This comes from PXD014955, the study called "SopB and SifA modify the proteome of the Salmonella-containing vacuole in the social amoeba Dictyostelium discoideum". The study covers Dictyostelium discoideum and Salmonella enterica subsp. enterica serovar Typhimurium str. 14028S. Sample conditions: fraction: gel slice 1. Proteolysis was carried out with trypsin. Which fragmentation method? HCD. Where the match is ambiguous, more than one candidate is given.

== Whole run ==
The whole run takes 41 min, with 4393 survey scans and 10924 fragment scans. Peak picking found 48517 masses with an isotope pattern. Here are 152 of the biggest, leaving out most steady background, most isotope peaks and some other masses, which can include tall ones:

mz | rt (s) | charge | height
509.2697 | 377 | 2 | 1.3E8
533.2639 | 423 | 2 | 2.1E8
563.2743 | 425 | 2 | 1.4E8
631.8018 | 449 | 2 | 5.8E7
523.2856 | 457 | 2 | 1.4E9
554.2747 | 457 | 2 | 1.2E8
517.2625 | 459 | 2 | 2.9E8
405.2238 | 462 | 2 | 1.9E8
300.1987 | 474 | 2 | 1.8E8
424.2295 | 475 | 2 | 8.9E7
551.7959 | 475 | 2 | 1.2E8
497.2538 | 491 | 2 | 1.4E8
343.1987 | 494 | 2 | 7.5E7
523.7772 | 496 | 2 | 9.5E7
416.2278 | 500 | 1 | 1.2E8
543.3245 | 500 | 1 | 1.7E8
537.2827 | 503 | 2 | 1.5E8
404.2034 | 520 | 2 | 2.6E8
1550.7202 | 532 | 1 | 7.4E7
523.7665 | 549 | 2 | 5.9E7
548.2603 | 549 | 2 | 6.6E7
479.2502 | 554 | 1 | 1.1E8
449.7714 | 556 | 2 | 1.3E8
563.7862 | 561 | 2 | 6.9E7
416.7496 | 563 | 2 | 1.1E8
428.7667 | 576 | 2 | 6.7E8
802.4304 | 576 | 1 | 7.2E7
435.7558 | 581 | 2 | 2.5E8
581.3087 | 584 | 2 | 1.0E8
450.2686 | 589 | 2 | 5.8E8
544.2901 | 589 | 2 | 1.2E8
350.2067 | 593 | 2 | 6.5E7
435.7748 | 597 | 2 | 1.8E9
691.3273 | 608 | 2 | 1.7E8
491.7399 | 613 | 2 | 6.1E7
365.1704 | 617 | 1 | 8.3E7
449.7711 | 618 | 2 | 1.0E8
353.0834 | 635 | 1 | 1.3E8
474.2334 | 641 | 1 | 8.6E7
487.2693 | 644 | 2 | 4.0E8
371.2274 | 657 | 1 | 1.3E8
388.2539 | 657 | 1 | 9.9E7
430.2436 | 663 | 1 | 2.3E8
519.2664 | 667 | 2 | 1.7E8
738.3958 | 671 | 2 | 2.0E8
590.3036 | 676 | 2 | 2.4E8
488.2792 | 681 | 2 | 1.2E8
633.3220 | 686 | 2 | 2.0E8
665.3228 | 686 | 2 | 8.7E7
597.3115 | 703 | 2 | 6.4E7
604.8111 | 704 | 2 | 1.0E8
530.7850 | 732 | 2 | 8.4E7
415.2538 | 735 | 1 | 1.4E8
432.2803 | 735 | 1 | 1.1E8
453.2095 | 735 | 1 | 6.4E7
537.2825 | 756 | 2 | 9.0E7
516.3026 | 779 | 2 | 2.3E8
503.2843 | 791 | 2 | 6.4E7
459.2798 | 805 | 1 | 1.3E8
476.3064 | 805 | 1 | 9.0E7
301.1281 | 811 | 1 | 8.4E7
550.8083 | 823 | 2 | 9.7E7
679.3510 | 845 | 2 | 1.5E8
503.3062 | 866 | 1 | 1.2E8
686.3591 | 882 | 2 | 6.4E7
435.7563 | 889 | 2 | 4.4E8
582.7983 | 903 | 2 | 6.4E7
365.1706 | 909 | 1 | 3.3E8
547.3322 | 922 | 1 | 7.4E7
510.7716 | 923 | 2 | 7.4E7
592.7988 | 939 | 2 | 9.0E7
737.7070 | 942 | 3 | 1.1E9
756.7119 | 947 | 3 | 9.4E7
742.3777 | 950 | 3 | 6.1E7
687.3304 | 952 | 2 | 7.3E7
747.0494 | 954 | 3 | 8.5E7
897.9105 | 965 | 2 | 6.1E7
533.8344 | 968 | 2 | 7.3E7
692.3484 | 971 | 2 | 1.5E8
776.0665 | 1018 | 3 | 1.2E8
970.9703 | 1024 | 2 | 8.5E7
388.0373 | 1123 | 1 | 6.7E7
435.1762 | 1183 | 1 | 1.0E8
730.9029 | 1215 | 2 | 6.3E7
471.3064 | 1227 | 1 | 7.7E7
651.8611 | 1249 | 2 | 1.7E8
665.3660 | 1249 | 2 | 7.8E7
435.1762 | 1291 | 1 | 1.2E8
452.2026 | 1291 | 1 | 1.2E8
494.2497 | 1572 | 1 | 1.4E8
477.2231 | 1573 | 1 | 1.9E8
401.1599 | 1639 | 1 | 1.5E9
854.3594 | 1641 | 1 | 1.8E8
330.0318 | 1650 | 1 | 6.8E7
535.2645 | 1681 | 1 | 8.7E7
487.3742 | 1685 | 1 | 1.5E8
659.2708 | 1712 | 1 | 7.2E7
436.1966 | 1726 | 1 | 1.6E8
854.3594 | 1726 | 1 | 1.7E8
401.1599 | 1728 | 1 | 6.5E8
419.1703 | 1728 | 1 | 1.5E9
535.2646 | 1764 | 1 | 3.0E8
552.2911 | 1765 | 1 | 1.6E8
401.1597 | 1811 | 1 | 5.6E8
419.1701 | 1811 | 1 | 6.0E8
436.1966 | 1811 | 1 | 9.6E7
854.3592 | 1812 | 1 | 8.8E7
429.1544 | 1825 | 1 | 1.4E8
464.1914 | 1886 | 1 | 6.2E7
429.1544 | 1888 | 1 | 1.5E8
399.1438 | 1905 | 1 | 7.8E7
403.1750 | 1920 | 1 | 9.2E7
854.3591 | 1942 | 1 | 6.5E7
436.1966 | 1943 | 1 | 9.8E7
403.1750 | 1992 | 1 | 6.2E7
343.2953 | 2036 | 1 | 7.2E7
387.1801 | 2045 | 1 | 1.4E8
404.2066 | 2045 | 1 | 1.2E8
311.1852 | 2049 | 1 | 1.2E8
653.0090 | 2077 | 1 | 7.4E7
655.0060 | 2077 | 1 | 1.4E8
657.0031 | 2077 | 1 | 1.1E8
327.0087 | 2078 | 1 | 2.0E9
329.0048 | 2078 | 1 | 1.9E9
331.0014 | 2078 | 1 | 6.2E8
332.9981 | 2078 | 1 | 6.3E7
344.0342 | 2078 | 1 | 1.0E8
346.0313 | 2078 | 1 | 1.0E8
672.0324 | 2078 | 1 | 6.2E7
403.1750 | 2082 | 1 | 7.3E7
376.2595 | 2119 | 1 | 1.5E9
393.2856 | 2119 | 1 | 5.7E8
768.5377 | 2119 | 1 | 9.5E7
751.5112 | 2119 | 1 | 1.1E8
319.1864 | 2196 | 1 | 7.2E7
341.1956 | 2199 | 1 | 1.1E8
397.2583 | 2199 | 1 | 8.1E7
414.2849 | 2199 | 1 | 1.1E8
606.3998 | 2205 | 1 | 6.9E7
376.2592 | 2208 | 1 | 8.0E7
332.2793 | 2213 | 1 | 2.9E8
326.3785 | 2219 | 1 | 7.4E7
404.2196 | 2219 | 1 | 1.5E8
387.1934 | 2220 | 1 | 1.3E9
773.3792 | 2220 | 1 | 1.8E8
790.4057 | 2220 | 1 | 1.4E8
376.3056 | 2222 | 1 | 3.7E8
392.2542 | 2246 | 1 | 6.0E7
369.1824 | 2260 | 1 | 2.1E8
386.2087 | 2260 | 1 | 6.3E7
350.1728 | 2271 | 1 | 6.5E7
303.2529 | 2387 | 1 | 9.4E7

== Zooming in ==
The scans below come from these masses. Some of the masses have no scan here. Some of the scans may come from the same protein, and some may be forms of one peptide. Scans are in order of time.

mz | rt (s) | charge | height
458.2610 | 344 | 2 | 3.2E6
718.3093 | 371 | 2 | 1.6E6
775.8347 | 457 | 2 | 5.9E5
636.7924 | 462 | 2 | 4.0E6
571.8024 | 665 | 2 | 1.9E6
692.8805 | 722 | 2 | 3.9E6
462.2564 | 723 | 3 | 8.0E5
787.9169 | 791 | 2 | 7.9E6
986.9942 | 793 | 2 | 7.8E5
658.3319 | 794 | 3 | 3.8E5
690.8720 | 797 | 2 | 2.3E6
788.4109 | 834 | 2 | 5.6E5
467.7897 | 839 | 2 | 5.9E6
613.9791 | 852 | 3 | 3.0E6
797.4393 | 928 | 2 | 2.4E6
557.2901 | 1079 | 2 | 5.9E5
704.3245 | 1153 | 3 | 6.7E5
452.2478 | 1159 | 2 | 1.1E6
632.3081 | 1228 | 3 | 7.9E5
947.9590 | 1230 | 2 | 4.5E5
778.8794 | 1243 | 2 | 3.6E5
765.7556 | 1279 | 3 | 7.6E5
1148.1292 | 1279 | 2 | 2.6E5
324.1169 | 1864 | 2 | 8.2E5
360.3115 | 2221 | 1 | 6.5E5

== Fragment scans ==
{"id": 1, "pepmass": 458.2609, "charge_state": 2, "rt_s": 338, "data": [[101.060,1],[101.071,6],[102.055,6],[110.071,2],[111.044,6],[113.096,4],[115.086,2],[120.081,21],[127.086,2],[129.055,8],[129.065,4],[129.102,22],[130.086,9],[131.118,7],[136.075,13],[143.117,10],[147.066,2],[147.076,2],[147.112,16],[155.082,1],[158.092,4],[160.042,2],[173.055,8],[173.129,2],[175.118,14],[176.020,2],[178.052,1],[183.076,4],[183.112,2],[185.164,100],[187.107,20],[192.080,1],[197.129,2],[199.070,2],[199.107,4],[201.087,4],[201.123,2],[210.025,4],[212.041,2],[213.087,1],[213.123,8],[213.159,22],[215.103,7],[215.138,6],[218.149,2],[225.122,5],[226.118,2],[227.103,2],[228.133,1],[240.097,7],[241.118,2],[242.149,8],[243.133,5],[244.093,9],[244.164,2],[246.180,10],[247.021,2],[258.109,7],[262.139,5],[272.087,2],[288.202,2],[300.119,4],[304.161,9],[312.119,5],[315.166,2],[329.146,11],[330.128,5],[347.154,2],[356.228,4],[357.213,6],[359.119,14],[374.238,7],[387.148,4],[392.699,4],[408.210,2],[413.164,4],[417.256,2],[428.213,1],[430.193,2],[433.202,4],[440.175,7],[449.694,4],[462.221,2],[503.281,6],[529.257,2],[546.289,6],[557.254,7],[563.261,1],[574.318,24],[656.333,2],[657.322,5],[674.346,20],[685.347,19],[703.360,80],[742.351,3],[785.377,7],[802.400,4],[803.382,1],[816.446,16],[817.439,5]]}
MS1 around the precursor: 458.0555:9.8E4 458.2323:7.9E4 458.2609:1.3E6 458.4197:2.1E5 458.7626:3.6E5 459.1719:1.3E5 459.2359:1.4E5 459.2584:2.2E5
First choice: VIEAEQVK
Posterior probability: 99%
Fragment assignments:
- 101.071: imm Q
- 102.055: imm E
- 129.102: y(1)-H2O
- 130.086: y(1)-NH3
- 147.112: y(1)
- 183.076: EA-H2O internal
- 185.164: a(2)
- 201.087: EA internal
- 213.159: b(2)
- 215.138: IE-CO internal
- 225.122: IE-H2O internal
- 228.133: QV internal
- 240.097: EQ-H2O internal
- 243.133: IE internal
- 246.180: y(2)
- 258.109: EQ internal
- 312.119: EAE-H2O internal
- 329.146: AEQ internal
- 330.128: EAE internal
- 356.228: y(3)-H2O
- 357.213: y(3)-NH3
- 374.238: y(3)
- 428.213: AEQV internal
- 503.281: y(4)
- 574.318: y(5)
- 685.347: y(6)-H2O
- 703.360: y(6)
- 816.446: y(7)

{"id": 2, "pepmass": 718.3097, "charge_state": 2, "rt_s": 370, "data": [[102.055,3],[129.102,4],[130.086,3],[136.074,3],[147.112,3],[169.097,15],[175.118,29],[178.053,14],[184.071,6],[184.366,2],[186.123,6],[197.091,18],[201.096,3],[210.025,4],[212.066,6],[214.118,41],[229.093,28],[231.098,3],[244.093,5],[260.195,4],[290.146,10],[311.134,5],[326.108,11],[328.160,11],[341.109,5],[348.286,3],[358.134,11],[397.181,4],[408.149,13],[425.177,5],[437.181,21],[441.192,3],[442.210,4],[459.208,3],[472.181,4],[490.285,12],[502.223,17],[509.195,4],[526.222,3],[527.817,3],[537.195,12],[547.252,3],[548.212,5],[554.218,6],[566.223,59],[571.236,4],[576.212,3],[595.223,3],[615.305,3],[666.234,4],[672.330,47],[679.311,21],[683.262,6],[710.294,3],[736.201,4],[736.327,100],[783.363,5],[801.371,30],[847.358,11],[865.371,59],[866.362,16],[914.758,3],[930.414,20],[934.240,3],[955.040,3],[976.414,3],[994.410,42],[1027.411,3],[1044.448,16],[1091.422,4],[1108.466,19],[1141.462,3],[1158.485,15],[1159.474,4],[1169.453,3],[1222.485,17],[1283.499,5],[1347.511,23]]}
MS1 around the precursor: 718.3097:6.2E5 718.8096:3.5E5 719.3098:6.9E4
First choice: VNNNEEGIEM(+15.99)DR
Posterior probability: 99%
Fragment assignments:
- 102.055: imm E
- 175.118: y(1)
- 186.123: a(2)
- 197.091: b(2)-NH3
- 201.096: NN-CO internal
- 214.118: b(2)
- 229.093: NN internal
- 244.093: NE internal
- 290.146: y(2)
- 311.134: b(3)-NH3
- 328.160: b(3)
- 358.134: NNE internal
- 425.177: b(4)-NH3
- 437.181: y(3)
- 442.210: b(4)
- 472.181: NNNE internal
- 502.223: y(4)-CH4SO
- 548.212: y(4)-H2O
- 554.218: b(5)-NH3
- 566.223: y(4)
- 615.305: y(5)-CH4SO
- 672.330: y(6)-CH4SO
- 679.311: y(5)
- 683.262: b(6)-NH3
- 736.327: y(6)
- 801.371: y(7)-CH4SO
- 847.358: y(7)-H2O
- 865.371: y(7)
- 930.414: y(8)-CH4SO
- 976.414: y(8)-H2O
- 994.410: y(8)
- 1091.422: y(9)-NH3
- 1108.466: y(9)
- 1222.485: y(10)

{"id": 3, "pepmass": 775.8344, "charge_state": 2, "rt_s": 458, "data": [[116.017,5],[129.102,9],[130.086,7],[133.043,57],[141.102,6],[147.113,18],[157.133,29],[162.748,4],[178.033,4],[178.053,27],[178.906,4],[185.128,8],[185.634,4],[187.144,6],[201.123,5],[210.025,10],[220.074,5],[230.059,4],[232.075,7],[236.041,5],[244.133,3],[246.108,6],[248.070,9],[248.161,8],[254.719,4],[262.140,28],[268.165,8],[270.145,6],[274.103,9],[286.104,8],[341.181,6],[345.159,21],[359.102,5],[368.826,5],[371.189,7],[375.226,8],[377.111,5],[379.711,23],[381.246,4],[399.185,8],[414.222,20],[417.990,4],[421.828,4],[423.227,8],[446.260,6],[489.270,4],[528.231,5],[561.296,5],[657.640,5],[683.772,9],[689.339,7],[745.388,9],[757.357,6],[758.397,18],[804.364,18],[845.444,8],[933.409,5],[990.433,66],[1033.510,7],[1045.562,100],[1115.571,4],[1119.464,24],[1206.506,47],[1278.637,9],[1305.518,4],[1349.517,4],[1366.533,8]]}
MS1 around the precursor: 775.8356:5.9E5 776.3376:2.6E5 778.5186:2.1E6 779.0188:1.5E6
First choice: LAC(+57.02)SEGEDQDAIDK
Posterior probability: 99%
Fragment assignments:
- 129.102: y(1)-H2O
- 130.086: y(1)-NH3
- 133.043: imm C(cam)
- 147.113: y(1)
- 157.133: a(2)
- 185.128: b(2)
- 244.133: y(2)-H2O
- 262.140: y(2)
- 274.103: SEG internal
- 345.159: b(3)
- 359.102: C(+57.02)SE-H2O internal
- 375.226: y(3)
- 377.111: C(+57.02)SE internal
- 446.260: y(4)
- 561.296: y(5)
- 683.772: y(12)++
- 689.339: y(6)
- 804.364: y(7)
- 933.409: y(8)
- 990.433: y(9)
- 1119.464: y(10)
- 1206.506: y(11)
- 1349.517: y(12)-NH3
- 1366.533: y(12)

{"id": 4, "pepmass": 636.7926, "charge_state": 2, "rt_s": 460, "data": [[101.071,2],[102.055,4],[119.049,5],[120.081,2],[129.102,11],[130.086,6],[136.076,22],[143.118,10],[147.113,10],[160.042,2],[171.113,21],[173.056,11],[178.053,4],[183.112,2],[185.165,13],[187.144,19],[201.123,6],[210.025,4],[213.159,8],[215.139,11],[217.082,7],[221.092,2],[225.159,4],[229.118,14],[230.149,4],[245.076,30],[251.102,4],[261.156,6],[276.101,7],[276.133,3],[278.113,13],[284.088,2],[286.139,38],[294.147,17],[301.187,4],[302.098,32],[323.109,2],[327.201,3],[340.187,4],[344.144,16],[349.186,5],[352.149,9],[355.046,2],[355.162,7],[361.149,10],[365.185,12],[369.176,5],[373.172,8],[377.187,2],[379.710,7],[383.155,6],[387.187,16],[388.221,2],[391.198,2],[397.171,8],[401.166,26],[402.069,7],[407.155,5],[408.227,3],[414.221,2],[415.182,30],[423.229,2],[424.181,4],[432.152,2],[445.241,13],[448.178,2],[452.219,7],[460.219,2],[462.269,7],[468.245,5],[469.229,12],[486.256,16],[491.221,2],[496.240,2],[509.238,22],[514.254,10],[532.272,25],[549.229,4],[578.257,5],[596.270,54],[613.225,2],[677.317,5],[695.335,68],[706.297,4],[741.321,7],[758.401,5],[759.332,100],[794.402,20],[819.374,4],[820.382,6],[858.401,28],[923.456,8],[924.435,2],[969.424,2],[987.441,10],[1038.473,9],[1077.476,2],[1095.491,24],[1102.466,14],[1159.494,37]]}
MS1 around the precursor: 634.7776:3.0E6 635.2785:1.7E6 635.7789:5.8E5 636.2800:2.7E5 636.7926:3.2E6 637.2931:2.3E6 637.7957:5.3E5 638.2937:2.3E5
First choice: IGDEVYSGSAM(+15.99)K
Posterior probability: 99%
Fragment assignments:
- 102.055: imm E
- 129.102: y(1)-H2O
- 130.086: y(1)-NH3
- 136.076: imm Y
- 143.118: a(2)
- 147.113: y(1)
- 171.113: b(2)
- 173.056: GD internal
- 201.123: EV-CO internal
- 217.082: DE-CO internal
- 229.118: EV internal
- 230.149: y(2)-CH4SO
- 245.076: DE internal
- 251.102: YS internal
- 284.088: GDE-H2O internal
- 286.139: b(3)
- 294.147: y(2)
- 301.187: y(3)-CH4SO
- 302.098: GDE internal
- 344.144: DEV internal
- 365.185: y(3)
- 387.187: a(4)
- 388.221: y(4)-CH4SO
- 397.171: b(4)-H2O
- 401.166: GDEV internal
- 415.182: b(4)
- 445.241: y(5)-CH4SO
- 452.219: y(4)
- 486.256: a(5)
- 496.240: b(5)-H2O
- 509.238: y(5)
- 514.254: b(5)
- 532.272: y(6)-CH4SO
- 578.257: y(6)-H2O
- 596.270: y(6)
- 677.317: b(6)
- 695.335: y(7)-CH4SO
- 741.321: y(7)-H2O
- 759.332: y(7)
- 794.402: y(8)-CH4SO
- 858.401: y(8)
- 987.441: y(9)
- 1038.473: y(10)-CH4SO
- 1095.491: y(11)-CH4SO
- 1102.466: y(10)
- 1159.494: y(11)

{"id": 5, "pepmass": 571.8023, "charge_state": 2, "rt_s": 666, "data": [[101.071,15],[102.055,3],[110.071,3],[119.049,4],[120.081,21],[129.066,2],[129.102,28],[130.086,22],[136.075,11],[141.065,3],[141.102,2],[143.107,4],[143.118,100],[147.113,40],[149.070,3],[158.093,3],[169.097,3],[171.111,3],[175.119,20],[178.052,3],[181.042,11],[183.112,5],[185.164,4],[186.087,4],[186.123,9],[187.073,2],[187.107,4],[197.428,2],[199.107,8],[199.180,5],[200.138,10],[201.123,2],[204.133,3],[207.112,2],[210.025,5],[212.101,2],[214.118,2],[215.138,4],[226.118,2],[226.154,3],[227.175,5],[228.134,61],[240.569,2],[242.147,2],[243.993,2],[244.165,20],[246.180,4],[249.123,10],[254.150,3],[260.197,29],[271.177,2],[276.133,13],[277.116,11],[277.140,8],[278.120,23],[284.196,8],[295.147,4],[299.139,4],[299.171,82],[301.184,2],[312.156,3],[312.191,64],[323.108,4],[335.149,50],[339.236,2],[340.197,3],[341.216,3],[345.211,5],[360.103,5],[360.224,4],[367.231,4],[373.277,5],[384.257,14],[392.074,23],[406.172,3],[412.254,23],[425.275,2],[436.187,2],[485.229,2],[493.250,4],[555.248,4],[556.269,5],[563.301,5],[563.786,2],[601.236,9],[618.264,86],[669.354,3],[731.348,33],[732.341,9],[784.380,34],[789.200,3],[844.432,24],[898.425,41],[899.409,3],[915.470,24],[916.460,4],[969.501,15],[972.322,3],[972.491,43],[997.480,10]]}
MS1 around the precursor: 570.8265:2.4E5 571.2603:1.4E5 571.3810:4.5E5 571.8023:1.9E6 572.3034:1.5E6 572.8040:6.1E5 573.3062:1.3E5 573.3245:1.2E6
First choice: (+57.02)-IGAIIPADC(+57.02)R
Posterior probability: 90%
Fragment assignments:
- 101.071: GA-CO internal
- 129.066: GA internal
- 141.102: PA-CO internal
- 143.118: a(1)
- 158.093: y(1)-NH3
- 169.097: PA internal
- 171.111: b(1)
- 175.119: y(1)
- 187.073: AD internal
- 199.180: II-CO internal
- 200.138: a(2)
- 227.175: II internal
- 228.134: b(2)
- 242.147: GAI internal
- 271.177: a(3)
- 299.171: b(3)
- 335.149: y(2)
- 384.257: a(4)
- 412.254: b(4)
- 601.236: y(5)-NH3
- 618.264: y(5)
- 731.348: y(6)
- 844.432: y(7)
- 915.470: y(8)
- 972.491: y(9)

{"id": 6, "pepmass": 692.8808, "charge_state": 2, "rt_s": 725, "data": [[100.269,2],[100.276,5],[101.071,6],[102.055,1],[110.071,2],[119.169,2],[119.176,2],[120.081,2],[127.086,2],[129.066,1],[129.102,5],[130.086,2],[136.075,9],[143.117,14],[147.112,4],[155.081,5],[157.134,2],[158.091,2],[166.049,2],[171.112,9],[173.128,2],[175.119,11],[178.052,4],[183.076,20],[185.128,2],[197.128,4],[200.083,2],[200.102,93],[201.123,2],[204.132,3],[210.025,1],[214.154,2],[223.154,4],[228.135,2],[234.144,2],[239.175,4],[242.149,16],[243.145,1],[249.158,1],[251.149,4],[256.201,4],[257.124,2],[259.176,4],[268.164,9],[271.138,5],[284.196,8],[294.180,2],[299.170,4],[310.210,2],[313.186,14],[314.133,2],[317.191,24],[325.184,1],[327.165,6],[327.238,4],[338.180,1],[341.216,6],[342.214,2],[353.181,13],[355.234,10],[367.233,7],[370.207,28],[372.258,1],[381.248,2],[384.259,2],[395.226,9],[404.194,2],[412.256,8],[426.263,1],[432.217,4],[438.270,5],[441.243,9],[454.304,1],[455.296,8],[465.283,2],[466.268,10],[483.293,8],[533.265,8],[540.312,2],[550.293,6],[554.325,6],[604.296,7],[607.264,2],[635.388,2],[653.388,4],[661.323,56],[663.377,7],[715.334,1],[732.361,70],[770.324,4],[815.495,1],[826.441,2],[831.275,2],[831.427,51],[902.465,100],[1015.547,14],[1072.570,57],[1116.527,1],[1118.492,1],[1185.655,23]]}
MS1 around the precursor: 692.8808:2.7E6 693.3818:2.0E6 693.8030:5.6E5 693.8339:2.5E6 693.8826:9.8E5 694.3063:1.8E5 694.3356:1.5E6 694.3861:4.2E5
First choice: AQIGIAVAGATDAAR
Posterior probability: 99%
Fragment assignments:
- 101.071: imm Q
- 129.066: AG internal
- 143.117: IG-CO internal
- 157.134: IA-CO internal
- 158.091: y(1)-NH3
- 171.112: IG internal
- 175.119: y(1)
- 183.076: b(2)-NH3
- 185.128: IA internal
- 200.102: b(2)
- 214.154: QI-CO internal
- 228.135: VAG internal
- 242.149: QI internal
- 284.196: IGI internal
- 299.170: QIG internal
- 313.186: b(3)
- 317.191: y(3)
- 341.216: GIAV internal
- 342.214: a(4)
- 353.181: b(4)-NH3
- 355.234: IGIA internal
- 370.207: b(4)
- 412.256: QIGI internal
- 432.217: y(4)
- 455.296: a(5)
- 465.283: b(5)-H2O
- 466.268: b(5)-NH3
- 483.293: b(5)
- 533.265: y(5)
- 554.325: b(6)
- 604.296: y(6)
- 635.388: b(7)-H2O
- 653.388: b(7)
- 661.323: y(7)
- 715.334: y(8)-NH3
- 732.361: y(8)
- 831.427: y(9)
- 902.465: y(10)
- 1015.547: y(11)
- 1072.570: y(12)
- 1185.655: y(13)

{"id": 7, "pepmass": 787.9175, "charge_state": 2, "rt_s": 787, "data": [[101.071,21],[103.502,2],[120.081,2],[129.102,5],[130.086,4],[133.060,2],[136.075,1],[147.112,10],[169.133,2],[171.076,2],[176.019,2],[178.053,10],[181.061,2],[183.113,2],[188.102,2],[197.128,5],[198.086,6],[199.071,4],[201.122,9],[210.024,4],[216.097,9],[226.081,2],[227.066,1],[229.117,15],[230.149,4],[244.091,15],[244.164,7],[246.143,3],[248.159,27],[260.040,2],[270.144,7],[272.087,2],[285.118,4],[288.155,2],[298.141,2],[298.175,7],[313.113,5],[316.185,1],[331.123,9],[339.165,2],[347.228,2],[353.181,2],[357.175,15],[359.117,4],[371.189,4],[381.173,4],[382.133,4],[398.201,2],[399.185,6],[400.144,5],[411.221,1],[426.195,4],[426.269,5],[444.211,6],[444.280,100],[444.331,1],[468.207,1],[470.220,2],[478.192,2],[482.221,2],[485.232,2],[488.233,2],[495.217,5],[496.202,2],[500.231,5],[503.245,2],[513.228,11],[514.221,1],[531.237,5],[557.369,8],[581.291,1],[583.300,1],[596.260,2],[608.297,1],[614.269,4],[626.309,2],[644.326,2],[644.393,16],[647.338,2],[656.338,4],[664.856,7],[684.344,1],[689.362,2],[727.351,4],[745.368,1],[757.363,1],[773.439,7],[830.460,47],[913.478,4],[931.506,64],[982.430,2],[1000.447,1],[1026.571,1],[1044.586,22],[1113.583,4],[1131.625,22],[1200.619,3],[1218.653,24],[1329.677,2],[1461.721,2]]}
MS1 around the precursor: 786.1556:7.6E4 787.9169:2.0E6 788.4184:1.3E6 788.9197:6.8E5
First choice: IDQSSLTGESLPVTK
Posterior probability: 99%
Fragment assignments:
- 101.071: imm Q
- 129.102: y(1)-H2O
- 130.086: y(1)-NH3
- 147.112: y(1)
- 169.133: PV-CO internal
- 188.102: QS-CO internal
- 197.128: PV internal
- 198.086: QS-H2O internal
- 201.122: a(2)
- 216.097: QS internal
- 229.117: b(2)
- 230.149: y(2)-H2O
- 244.091: DQ internal
- 248.159: y(2)
- 270.144: SSL-H2O internal
- 288.155: SSL internal
- 298.175: SLP internal
- 313.113: DQS-H2O internal
- 331.123: DQS internal
- 339.165: b(3)-H2O
- 347.228: y(3)
- 357.175: b(3)
- 426.195: b(4)-H2O
- 426.269: y(4)-H2O
- 444.211: b(4)
- 444.280: y(4)
- 503.245: a(5)
- 513.228: b(5)-H2O
- 531.237: b(5)
- 557.369: y(5)
- 626.309: b(6)-H2O
- 644.326: b(6)
- 644.393: y(6)
- 664.856: y(13)-H2O++
- 727.351: b(7)-H2O
- 745.368: b(7)
- 773.439: y(7)
- 830.460: y(8)
- 931.506: y(9)
- 1000.447: b(10)-H2O
- 1026.571: y(10)-H2O
- 1044.586: y(10)
- 1131.625: y(11)
- 1218.653: y(12)
- 1329.677: y(13)-NH3
- 1461.721: y(14)

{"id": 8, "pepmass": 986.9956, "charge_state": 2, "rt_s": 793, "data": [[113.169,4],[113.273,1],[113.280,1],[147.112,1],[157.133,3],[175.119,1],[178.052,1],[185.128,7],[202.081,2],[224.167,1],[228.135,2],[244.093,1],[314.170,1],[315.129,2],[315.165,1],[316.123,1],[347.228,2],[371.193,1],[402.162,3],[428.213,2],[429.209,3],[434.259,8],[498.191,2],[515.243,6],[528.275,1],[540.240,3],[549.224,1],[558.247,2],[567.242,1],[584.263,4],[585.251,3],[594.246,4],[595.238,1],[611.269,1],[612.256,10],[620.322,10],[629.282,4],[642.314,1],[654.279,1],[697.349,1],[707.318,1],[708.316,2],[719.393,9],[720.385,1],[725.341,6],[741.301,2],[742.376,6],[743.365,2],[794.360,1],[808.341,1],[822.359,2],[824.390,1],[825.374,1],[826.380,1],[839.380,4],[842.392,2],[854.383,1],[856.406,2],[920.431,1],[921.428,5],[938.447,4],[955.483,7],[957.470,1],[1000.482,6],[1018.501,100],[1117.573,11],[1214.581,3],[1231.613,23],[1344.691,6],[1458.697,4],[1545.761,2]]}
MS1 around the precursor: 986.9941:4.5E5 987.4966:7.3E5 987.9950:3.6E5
First choice: IAENSNINVPSDVGESSLK
Posterior probability: 99%
Fragment assignments:
- 147.112: y(1)
- 157.133: a(2)
- 185.128: b(2)
- 202.081: NS internal
- 228.135: NI internal
- 244.093: EN internal
- 314.170: b(3)
- 315.129: AEN internal
- 315.165: SNI internal
- 316.123: NSN internal
- 347.228: y(3)
- 402.162: AENS internal
- 428.213: b(4)
- 429.209: NSNI internal
- 434.259: y(4)
- 515.243: b(5)
- 585.251: PSDVGE internal
- 611.269: b(6)-H2O
- 612.256: b(6)-NH3
- 620.322: y(6)
- 629.282: b(6)
- 719.393: y(7)
- 725.341: b(7)-NH3
- 742.376: b(7)
- 839.380: b(8)-NH3
- 856.406: b(8)
- 938.447: b(9)-NH3
- 955.483: b(9)
- 1000.482: y(10)-H2O
- 1018.501: y(10)
- 1117.573: y(11)
- 1214.581: y(12)-NH3
- 1231.613: y(12)
- 1344.691: y(13)
- 1545.761: y(15)

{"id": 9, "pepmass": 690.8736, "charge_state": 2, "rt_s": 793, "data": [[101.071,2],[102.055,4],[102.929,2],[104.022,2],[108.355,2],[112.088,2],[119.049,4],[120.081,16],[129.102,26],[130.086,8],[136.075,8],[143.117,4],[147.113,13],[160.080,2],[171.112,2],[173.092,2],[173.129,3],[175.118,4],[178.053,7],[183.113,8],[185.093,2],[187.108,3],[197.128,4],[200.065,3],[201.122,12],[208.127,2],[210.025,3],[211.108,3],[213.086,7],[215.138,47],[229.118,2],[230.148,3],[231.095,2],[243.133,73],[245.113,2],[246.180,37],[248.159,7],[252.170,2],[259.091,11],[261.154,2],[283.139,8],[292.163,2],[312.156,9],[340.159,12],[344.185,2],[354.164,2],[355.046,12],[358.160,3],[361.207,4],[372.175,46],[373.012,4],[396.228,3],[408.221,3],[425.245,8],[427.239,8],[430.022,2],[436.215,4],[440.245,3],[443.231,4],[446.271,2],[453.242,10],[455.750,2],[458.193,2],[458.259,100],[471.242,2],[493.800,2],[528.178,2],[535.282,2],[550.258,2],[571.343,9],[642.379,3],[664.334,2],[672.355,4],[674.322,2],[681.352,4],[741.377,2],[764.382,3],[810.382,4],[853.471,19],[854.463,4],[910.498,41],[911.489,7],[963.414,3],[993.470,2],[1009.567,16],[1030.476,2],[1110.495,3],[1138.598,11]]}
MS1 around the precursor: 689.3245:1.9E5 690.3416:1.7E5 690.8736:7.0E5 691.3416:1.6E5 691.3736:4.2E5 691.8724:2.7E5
First choice: LEEVGPNAIPDVK
Posterior probability: 99%
Fragment assignments:
- 102.055: imm E
- 129.102: y(1)-H2O
- 130.086: y(1)-NH3
- 147.113: y(1)
- 185.093: PD-CO internal
- 201.122: EV-CO internal
- 211.108: EV-H2O internal
- 213.086: PD internal
- 215.138: a(2)
- 229.118: EV internal
- 231.095: EE-CO internal
- 243.133: b(2)
- 246.180: y(2)
- 259.091: EE internal
- 283.139: PNA internal
- 312.156: PDV internal
- 340.159: GPNA internal
- 344.185: a(3)
- 354.164: b(3)-H2O
- 358.160: EEV internal
- 361.207: y(3)
- 372.175: b(3)
- 427.239: y(8)++
- 440.245: y(4)-H2O
- 455.750: y(9)++
- 458.259: y(4)
- 471.242: b(4)
- 571.343: y(5)
- 642.379: y(6)
- 853.471: y(8)
- 910.498: y(9)
- 1009.567: y(10)
- 1138.598: y(11)

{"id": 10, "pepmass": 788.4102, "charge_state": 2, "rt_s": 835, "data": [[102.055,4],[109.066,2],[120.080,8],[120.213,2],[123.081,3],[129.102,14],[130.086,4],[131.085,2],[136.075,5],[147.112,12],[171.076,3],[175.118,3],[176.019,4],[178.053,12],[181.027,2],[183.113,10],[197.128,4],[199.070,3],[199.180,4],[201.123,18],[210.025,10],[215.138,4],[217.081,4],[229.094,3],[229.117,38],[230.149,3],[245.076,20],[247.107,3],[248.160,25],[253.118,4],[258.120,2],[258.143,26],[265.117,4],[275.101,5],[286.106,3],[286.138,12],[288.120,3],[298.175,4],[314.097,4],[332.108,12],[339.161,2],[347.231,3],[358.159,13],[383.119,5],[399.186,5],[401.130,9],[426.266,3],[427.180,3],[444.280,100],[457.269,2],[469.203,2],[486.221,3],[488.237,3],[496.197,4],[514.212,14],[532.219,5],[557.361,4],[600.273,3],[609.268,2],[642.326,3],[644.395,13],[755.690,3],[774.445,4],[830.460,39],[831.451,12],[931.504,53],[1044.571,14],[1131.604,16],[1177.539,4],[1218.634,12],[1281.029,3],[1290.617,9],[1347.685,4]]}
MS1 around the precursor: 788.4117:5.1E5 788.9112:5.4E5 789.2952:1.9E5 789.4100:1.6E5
Against scan 7, this peptide measures about 0.99 Da heavier. Recurring here: scan 7's y(4), y(5), y(6), y(8), y(9), y(10), y(11) and y(12). Moved by the same mass: that scan's b(3) to 358.159, b(5) to 532.219.
First choice: IDQ(+0.98)SSLTGESLPVTK
Posterior probability: 99%
Fragment assignments:
- 102.055: imm E
- 129.102: y(1)-H2O
- 130.086: y(1)-NH3
- 147.112: y(1)
- 197.128: PV internal
- 199.070: Q(+0.98)S-H2O internal
- 201.123: a(2)
- 215.138: LT internal
- 217.081: Q(+0.98)S internal
- 229.117: b(2)
- 230.149: y(2)-H2O
- 245.076: DQ(+0.98) internal
- 248.160: y(2)
- 288.120: TGE internal
- 298.175: SLP internal
- 314.097: DQ(+0.98)S-H2O internal
- 332.108: DQ(+0.98)S internal
- 347.231: y(3)
- 358.159: b(3)
- 426.266: y(4)-H2O
- 427.180: b(4)-H2O
- 444.280: y(4)
- 514.212: b(5)-H2O
- 532.219: b(5)
- 557.361: y(5)
- 644.395: y(6)
- 830.460: y(8)
- 931.504: y(9)
- 1044.571: y(10)
- 1131.604: y(11)
- 1218.634: y(12)
- 1347.685: y(13)

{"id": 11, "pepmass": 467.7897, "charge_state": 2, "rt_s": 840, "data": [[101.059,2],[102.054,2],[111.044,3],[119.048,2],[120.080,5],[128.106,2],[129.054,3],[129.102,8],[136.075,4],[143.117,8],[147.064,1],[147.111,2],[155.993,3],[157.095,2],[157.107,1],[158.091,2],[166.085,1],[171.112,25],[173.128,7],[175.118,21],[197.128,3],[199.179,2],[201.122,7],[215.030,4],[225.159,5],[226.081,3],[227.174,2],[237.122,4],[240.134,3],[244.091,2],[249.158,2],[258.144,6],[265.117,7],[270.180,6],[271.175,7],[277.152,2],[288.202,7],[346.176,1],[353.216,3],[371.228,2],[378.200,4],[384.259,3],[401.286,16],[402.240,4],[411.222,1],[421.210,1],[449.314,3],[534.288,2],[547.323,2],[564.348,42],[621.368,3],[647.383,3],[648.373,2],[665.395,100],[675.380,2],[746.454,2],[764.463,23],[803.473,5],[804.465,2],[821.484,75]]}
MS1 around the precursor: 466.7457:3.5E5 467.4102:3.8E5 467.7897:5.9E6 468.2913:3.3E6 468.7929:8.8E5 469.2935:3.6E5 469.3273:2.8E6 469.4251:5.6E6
First choice: LGVTYILR
Posterior probability: 99%
Fragment assignments:
- 129.102: GV-CO internal
- 136.075: imm Y
- 143.117: a(2)
- 157.095: GV internal
- 157.107: y(1)-H2O
- 158.091: y(1)-NH3
- 171.112: b(2)
- 173.128: VT-CO internal
- 175.118: y(1)
- 199.179: IL-CO internal
- 201.122: VT internal
- 227.174: IL internal
- 237.122: TY-CO internal
- 240.134: GVT-H2O internal
- 249.158: YI-CO internal
- 258.144: GVT internal
- 265.117: TY internal
- 270.180: b(3)
- 271.175: y(2)-NH3
- 277.152: YI internal
- 288.202: y(2)
- 353.216: b(4)-H2O
- 371.228: b(4)
- 378.200: TYI internal
- 384.259: y(3)-NH3
- 401.286: y(3)
- 402.240: y(7)-H2O++
- 421.210: GVTY internal
- 534.288: b(5)
- 547.323: y(4)-NH3
- 564.348: y(4)
- 648.373: y(5)-NH3
- 665.395: y(5)
- 746.454: y(6)-H2O
- 764.463: y(6)
- 803.473: y(7)-H2O
- 804.465: y(7)-NH3
- 821.484: y(7)

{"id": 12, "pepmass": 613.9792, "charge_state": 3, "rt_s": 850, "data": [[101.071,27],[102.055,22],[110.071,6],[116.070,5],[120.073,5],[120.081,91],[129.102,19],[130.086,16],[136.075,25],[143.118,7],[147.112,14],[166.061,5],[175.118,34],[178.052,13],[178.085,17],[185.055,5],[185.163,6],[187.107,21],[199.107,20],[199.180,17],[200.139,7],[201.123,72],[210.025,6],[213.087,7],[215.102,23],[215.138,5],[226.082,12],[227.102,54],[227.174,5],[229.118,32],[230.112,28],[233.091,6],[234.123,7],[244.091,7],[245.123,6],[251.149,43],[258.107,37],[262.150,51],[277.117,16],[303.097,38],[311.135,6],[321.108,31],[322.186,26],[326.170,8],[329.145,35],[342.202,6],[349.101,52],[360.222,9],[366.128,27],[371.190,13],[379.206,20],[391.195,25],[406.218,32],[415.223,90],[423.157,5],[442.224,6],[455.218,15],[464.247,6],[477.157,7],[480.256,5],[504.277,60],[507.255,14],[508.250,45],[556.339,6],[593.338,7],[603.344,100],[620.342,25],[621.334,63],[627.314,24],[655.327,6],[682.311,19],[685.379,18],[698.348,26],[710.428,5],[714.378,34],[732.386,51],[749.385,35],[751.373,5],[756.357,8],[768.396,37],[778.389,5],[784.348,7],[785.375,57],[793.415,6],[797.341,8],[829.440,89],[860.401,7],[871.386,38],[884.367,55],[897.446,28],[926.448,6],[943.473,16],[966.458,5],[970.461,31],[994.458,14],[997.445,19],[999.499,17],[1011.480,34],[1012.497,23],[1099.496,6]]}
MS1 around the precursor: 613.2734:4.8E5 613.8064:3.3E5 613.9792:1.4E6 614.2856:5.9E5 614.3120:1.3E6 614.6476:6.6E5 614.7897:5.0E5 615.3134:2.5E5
First choice: LHQELFENPEVLESR
Posterior probability: 99%
Fragment assignments:
- 101.071: imm Q
- 102.055: imm E
- 110.071: imm H
- 120.081: imm F
- 175.118: y(1)
- 199.107: PE-CO internal
- 201.123: EV-CO internal
- 226.082: EN-H2O internal
- 227.102: PE internal
- 229.118: EV internal
- 230.112: QE-CO internal
- 244.091: EN internal
- 245.123: y(2)-NH3
- 251.149: b(2)
- 258.107: QE internal
- 262.150: y(2)
- 277.117: FE internal
- 326.170: PEV internal
- 342.202: EVL internal
- 371.190: QEL internal
- 379.206: b(3)
- 391.195: y(3)
- 406.218: y(7)-H2O++
- 415.223: y(7)++
- 480.256: a(4)
- 504.277: y(4)
- 508.250: b(4)
- 593.338: a(5)
- 603.344: y(5)
- 621.334: b(5)
- 655.327: PEVLES internal
- 714.378: y(6)-H2O
- 732.386: y(6)
- 751.373: b(6)-NH3
- 768.396: b(6)
- 829.440: y(7)
- 897.446: b(7)
- 926.448: y(8)-NH3
- 943.473: y(8)
- 994.458: b(8)-NH3
- 1011.480: b(8)

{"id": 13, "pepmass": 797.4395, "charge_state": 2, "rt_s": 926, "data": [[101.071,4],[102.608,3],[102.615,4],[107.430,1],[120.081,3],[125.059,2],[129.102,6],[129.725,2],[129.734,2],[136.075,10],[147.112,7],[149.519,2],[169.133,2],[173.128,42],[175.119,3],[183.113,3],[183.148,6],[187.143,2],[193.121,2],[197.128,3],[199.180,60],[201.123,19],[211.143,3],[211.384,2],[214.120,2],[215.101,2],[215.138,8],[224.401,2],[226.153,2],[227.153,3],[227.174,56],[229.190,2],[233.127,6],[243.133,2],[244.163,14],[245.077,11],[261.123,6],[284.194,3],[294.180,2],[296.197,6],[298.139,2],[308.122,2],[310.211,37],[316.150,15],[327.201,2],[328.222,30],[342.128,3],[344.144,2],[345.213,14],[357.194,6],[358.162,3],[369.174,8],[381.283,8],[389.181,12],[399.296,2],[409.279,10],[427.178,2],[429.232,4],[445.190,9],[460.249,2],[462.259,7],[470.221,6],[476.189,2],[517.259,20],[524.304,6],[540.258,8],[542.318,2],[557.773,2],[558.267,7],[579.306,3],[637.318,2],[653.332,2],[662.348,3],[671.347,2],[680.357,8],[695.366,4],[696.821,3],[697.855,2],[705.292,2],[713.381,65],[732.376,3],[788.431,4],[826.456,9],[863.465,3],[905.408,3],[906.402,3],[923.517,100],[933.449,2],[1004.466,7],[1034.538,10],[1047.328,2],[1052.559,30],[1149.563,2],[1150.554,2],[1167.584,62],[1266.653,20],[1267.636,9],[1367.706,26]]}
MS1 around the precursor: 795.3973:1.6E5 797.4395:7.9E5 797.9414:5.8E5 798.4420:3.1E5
First choice: ILTVDEPLPVGDTPK
Posterior probability: 99%
Fragment assignments:
- 129.102: y(1)-H2O
- 147.112: y(1)
- 169.133: PV-CO internal
- 173.128: TV-CO internal
- 183.113: TV-H2O internal
- 183.148: PL-CO internal
- 187.143: LT-CO internal
- 197.128: PV internal
- 199.180: a(2)
- 201.123: TV internal
- 211.143: PL internal
- 215.101: VD internal
- 215.138: LT internal
- 226.153: y(2)-H2O
- 227.174: b(2)
- 244.163: y(2)
- 245.077: DE internal
- 298.139: TVD-H2O internal
- 310.211: b(3)-H2O
- 316.150: TVD internal
- 327.201: y(3)-H2O
- 328.222: b(3)
- 342.128: DEP internal
- 344.144: VDE internal
- 345.213: y(3)
- 357.194: y(7)++
- 369.174: PVGD internal
- 409.279: b(4)-H2O
- 429.232: LTVD internal
- 445.190: TVDE internal
- 462.259: y(9)++
- 470.221: PVGDT internal
- 517.259: y(5)
- 524.304: b(5)-H2O
- 542.318: b(5)
- 695.366: y(7)-H2O
- 713.381: y(7)
- 732.376: y(14)-NH3++
- 788.431: precursor-H2O++
- 923.517: y(9)
- 1052.559: y(10)
- 1150.554: y(11)-NH3
- 1167.584: y(11)
- 1266.653: y(12)
- 1367.706: y(13)

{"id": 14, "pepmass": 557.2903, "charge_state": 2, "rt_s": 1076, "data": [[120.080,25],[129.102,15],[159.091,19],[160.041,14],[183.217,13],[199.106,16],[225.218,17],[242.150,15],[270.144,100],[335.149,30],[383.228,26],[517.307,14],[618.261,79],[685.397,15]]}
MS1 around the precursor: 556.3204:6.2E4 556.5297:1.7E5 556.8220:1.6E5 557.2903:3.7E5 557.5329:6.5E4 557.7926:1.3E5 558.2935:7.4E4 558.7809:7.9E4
Compared with scan 5, the neutral mass is about 29.02 Da lighter. Recurring here: scan 5's y(2) and y(5). Shifted by that mass: that scan's b(2) to 199.106, b(3) to 270.144, b(4) to 383.228.
First choice: (+27.99)-IGAIIPADC(+57.02)R
Posterior probability: 90%
Fragment assignments:
- 199.106: b(2)
- 242.150: a(3)
- 270.144: b(3)
- 335.149: y(2)
- 383.228: b(4)
- 618.261: y(5)

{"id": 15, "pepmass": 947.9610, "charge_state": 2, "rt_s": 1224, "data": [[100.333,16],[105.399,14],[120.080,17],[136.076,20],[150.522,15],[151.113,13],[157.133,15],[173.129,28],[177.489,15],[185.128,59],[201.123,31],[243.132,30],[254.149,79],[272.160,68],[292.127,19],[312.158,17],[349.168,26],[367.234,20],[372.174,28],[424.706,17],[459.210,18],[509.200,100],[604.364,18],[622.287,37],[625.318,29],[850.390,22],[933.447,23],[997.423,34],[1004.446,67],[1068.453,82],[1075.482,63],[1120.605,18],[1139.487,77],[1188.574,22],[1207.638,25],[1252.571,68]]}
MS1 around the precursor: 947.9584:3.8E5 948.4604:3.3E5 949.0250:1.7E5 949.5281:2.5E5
First choice: LASIEELAAM(+15.99)DILC(+57.02)SDK
Posterior probability: 99%
Fragment assignments:
- 157.133: a(2)
- 185.128: b(2)
- 201.123: SI internal
- 243.132: IE internal
- 254.149: b(3)-H2O
- 272.160: b(3)
- 349.168: y(3)
- 367.234: b(4)-H2O
- 372.174: IEE internal
- 509.200: y(4)
- 622.287: y(5)
- 625.318: b(6)-H2O
- 850.390: y(7)
- 997.423: y(8)
- 1068.453: y(9)
- 1139.487: y(10)
- 1188.574: y(11)-CH4SO
- 1252.571: y(11)

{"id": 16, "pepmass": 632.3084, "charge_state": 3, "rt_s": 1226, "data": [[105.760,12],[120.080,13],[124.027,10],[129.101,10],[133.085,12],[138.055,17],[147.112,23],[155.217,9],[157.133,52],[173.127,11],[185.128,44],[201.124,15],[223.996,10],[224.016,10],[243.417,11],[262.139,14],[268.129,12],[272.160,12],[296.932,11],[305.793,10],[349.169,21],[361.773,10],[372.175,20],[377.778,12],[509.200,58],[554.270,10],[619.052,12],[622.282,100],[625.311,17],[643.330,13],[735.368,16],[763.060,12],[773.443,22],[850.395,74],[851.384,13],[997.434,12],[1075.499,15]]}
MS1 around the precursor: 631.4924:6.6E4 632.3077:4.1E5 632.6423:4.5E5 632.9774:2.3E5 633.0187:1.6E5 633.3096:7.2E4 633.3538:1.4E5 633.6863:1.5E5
Same neutral mass as scan 15, in a different charge state and at about the same time. Recurring here: scan 15's b(2), b(3), y(3), y(4), y(5), y(7) and y(8).
First choice: LASIEELAAM(+15.99)DILC(+57.02)SDK
Posterior probability: 99%
Fragment assignments:
- 129.101: y(1)-H2O
- 147.112: y(1)
- 157.133: a(2)
- 173.127: SI-CO internal
- 185.128: b(2)
- 201.124: SI internal
- 262.139: y(2)
- 272.160: b(3)
- 349.169: y(3)
- 372.175: IEE internal
- 509.200: y(4)
- 622.282: y(5)
- 625.311: b(6)-H2O
- 643.330: b(6)
- 735.368: y(6)
- 850.395: y(7)
- 997.434: y(8)
- 1075.499: y(10)-CH4SO

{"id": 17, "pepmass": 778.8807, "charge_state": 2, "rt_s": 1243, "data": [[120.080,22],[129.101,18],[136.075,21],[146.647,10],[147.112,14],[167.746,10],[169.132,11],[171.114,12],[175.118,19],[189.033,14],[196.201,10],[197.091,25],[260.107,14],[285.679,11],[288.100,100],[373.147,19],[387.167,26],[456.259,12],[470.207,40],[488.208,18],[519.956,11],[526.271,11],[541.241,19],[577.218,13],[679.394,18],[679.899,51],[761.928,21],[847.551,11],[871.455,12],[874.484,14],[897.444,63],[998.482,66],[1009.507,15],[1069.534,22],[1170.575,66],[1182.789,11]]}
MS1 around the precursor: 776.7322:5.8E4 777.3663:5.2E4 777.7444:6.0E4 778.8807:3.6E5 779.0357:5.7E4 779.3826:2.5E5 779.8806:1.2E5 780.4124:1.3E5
First choice: (+27.99)-C(+57.02)VVTATGVNTFFGR
Posterior probability: 90%
Fragment assignments:
- 120.080: imm F
- 175.118: y(1)
- 189.033: b(1)
- 260.107: a(2)
- 288.100: b(2)
- 387.167: b(3)
- 470.207: b(4)-H2O
- 488.208: b(4)
- 526.271: y(4)
- 541.241: b(5)-H2O
- 897.444: y(8)
- 998.482: y(9)
- 1069.534: y(10)
- 1170.575: y(11)

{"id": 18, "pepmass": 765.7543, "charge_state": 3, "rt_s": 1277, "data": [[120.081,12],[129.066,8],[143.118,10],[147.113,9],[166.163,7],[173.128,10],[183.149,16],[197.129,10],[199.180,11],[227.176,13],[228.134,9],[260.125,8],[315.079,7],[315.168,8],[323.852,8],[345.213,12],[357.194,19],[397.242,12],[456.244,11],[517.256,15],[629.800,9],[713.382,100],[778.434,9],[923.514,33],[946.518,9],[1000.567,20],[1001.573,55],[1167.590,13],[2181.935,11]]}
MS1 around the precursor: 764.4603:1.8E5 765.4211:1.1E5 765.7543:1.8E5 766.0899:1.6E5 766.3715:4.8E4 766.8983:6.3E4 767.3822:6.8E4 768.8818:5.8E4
First choice: TGTLTLNILTVDEPLPVGDTPK with an M+1 precursor
Posterior probability: 90%
Fragment assignments:
- 147.113: y(1)
- 197.129: PV internal
- 199.180: IL-CO internal
- 227.176: IL internal
- 228.134: LN internal
- 260.125: b(3)
- 345.213: y(3)
- 357.194: y(7)++
- 456.244: b(5)-H2O
- 517.256: y(5)
- 713.382: y(7)
- 923.514: y(9)
- 1167.590: y(11)

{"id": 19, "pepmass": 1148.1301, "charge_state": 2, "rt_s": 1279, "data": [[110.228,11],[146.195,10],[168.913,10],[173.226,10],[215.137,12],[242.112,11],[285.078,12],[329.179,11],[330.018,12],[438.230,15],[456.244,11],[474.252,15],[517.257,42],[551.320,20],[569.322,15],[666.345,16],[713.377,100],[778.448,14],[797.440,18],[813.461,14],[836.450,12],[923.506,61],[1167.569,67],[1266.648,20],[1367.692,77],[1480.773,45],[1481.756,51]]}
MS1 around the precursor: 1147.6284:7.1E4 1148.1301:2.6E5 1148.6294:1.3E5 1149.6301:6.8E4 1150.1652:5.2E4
First choice: TGTLTLNILTVDEPLPVGDTPK with an M+1 precursor
Posterior probability: 90%
Fragment assignments:
- 215.137: TL internal
- 242.112: b(3)-H2O
- 329.179: TLN internal
- 456.244: b(5)-H2O
- 474.252: b(5)
- 517.257: y(5)
- 569.322: b(6)-H2O
- 713.377: y(7)
- 797.440: y(15)++
- 923.506: y(9)
- 1167.569: y(11)
- 1266.648: y(12)
- 1367.692: y(13)
- 1480.773: y(14)

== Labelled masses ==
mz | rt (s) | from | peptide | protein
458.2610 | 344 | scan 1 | VIEAEQVK | patB
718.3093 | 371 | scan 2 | VNNNEEGIEM(+15.99)DR | patB
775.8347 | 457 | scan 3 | LAC(+57.02)SEGEDQDAIDK | patB
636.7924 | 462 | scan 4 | IGDEVYSGSAM(+15.99)K | patB
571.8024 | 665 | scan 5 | (+57.02)-IGAIIPADC(+57.02)R | patB
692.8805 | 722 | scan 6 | AQIGIAVAGATDAAR | patB
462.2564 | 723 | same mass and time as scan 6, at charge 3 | AQIGIAVAGATDAAR | patB
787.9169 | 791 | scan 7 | IDQSSLTGESLPVTK | patB
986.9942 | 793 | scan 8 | IAENSNINVPSDVGESSLK | patB
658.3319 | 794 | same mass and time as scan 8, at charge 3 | IAENSNINVPSDVGESSLK | patB
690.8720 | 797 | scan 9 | LEEVGPNAIPDVK | patB
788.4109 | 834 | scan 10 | IDQ(+0.98)SSLTGESLPVTK | patB
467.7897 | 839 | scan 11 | LGVTYILR | patB
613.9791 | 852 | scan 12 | LHQELFENPEVLESR | patB
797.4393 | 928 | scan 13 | ILTVDEPLPVGDTPK | patB
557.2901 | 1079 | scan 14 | (+27.99)-IGAIIPADC(+57.02)R | patB
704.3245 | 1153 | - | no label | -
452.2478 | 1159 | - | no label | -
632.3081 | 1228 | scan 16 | LASIEELAAM(+15.99)DILC(+57.02)SDK | patB
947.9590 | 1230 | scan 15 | LASIEELAAM(+15.99)DILC(+57.02)SDK | patB
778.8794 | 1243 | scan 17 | (+27.99)-C(+57.02)VVTATGVNTFFGR | patB
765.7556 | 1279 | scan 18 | TGTLTLNILTVDEPLPVGDTPK with an M+1 precursor | patB
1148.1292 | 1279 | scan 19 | TGTLTLNILTVDEPLPVGDTPK with an M+1 precursor | patB
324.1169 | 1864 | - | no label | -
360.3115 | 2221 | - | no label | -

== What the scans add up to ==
- Scans 1, 2, 3, 4, 5, 6, 7, 8, 9, 10, 11, 12, 13, 14, 15, 16, 17, 18 and 19: 15 peptides of Probable plasma membrane ATPase (patB, P54679). These scans cover residues 68-98, 133-147, 193-205, 302-334, 336-347, 353-366, 465-503, 512-525, 739-753 and 992-999 of its 1058 residues.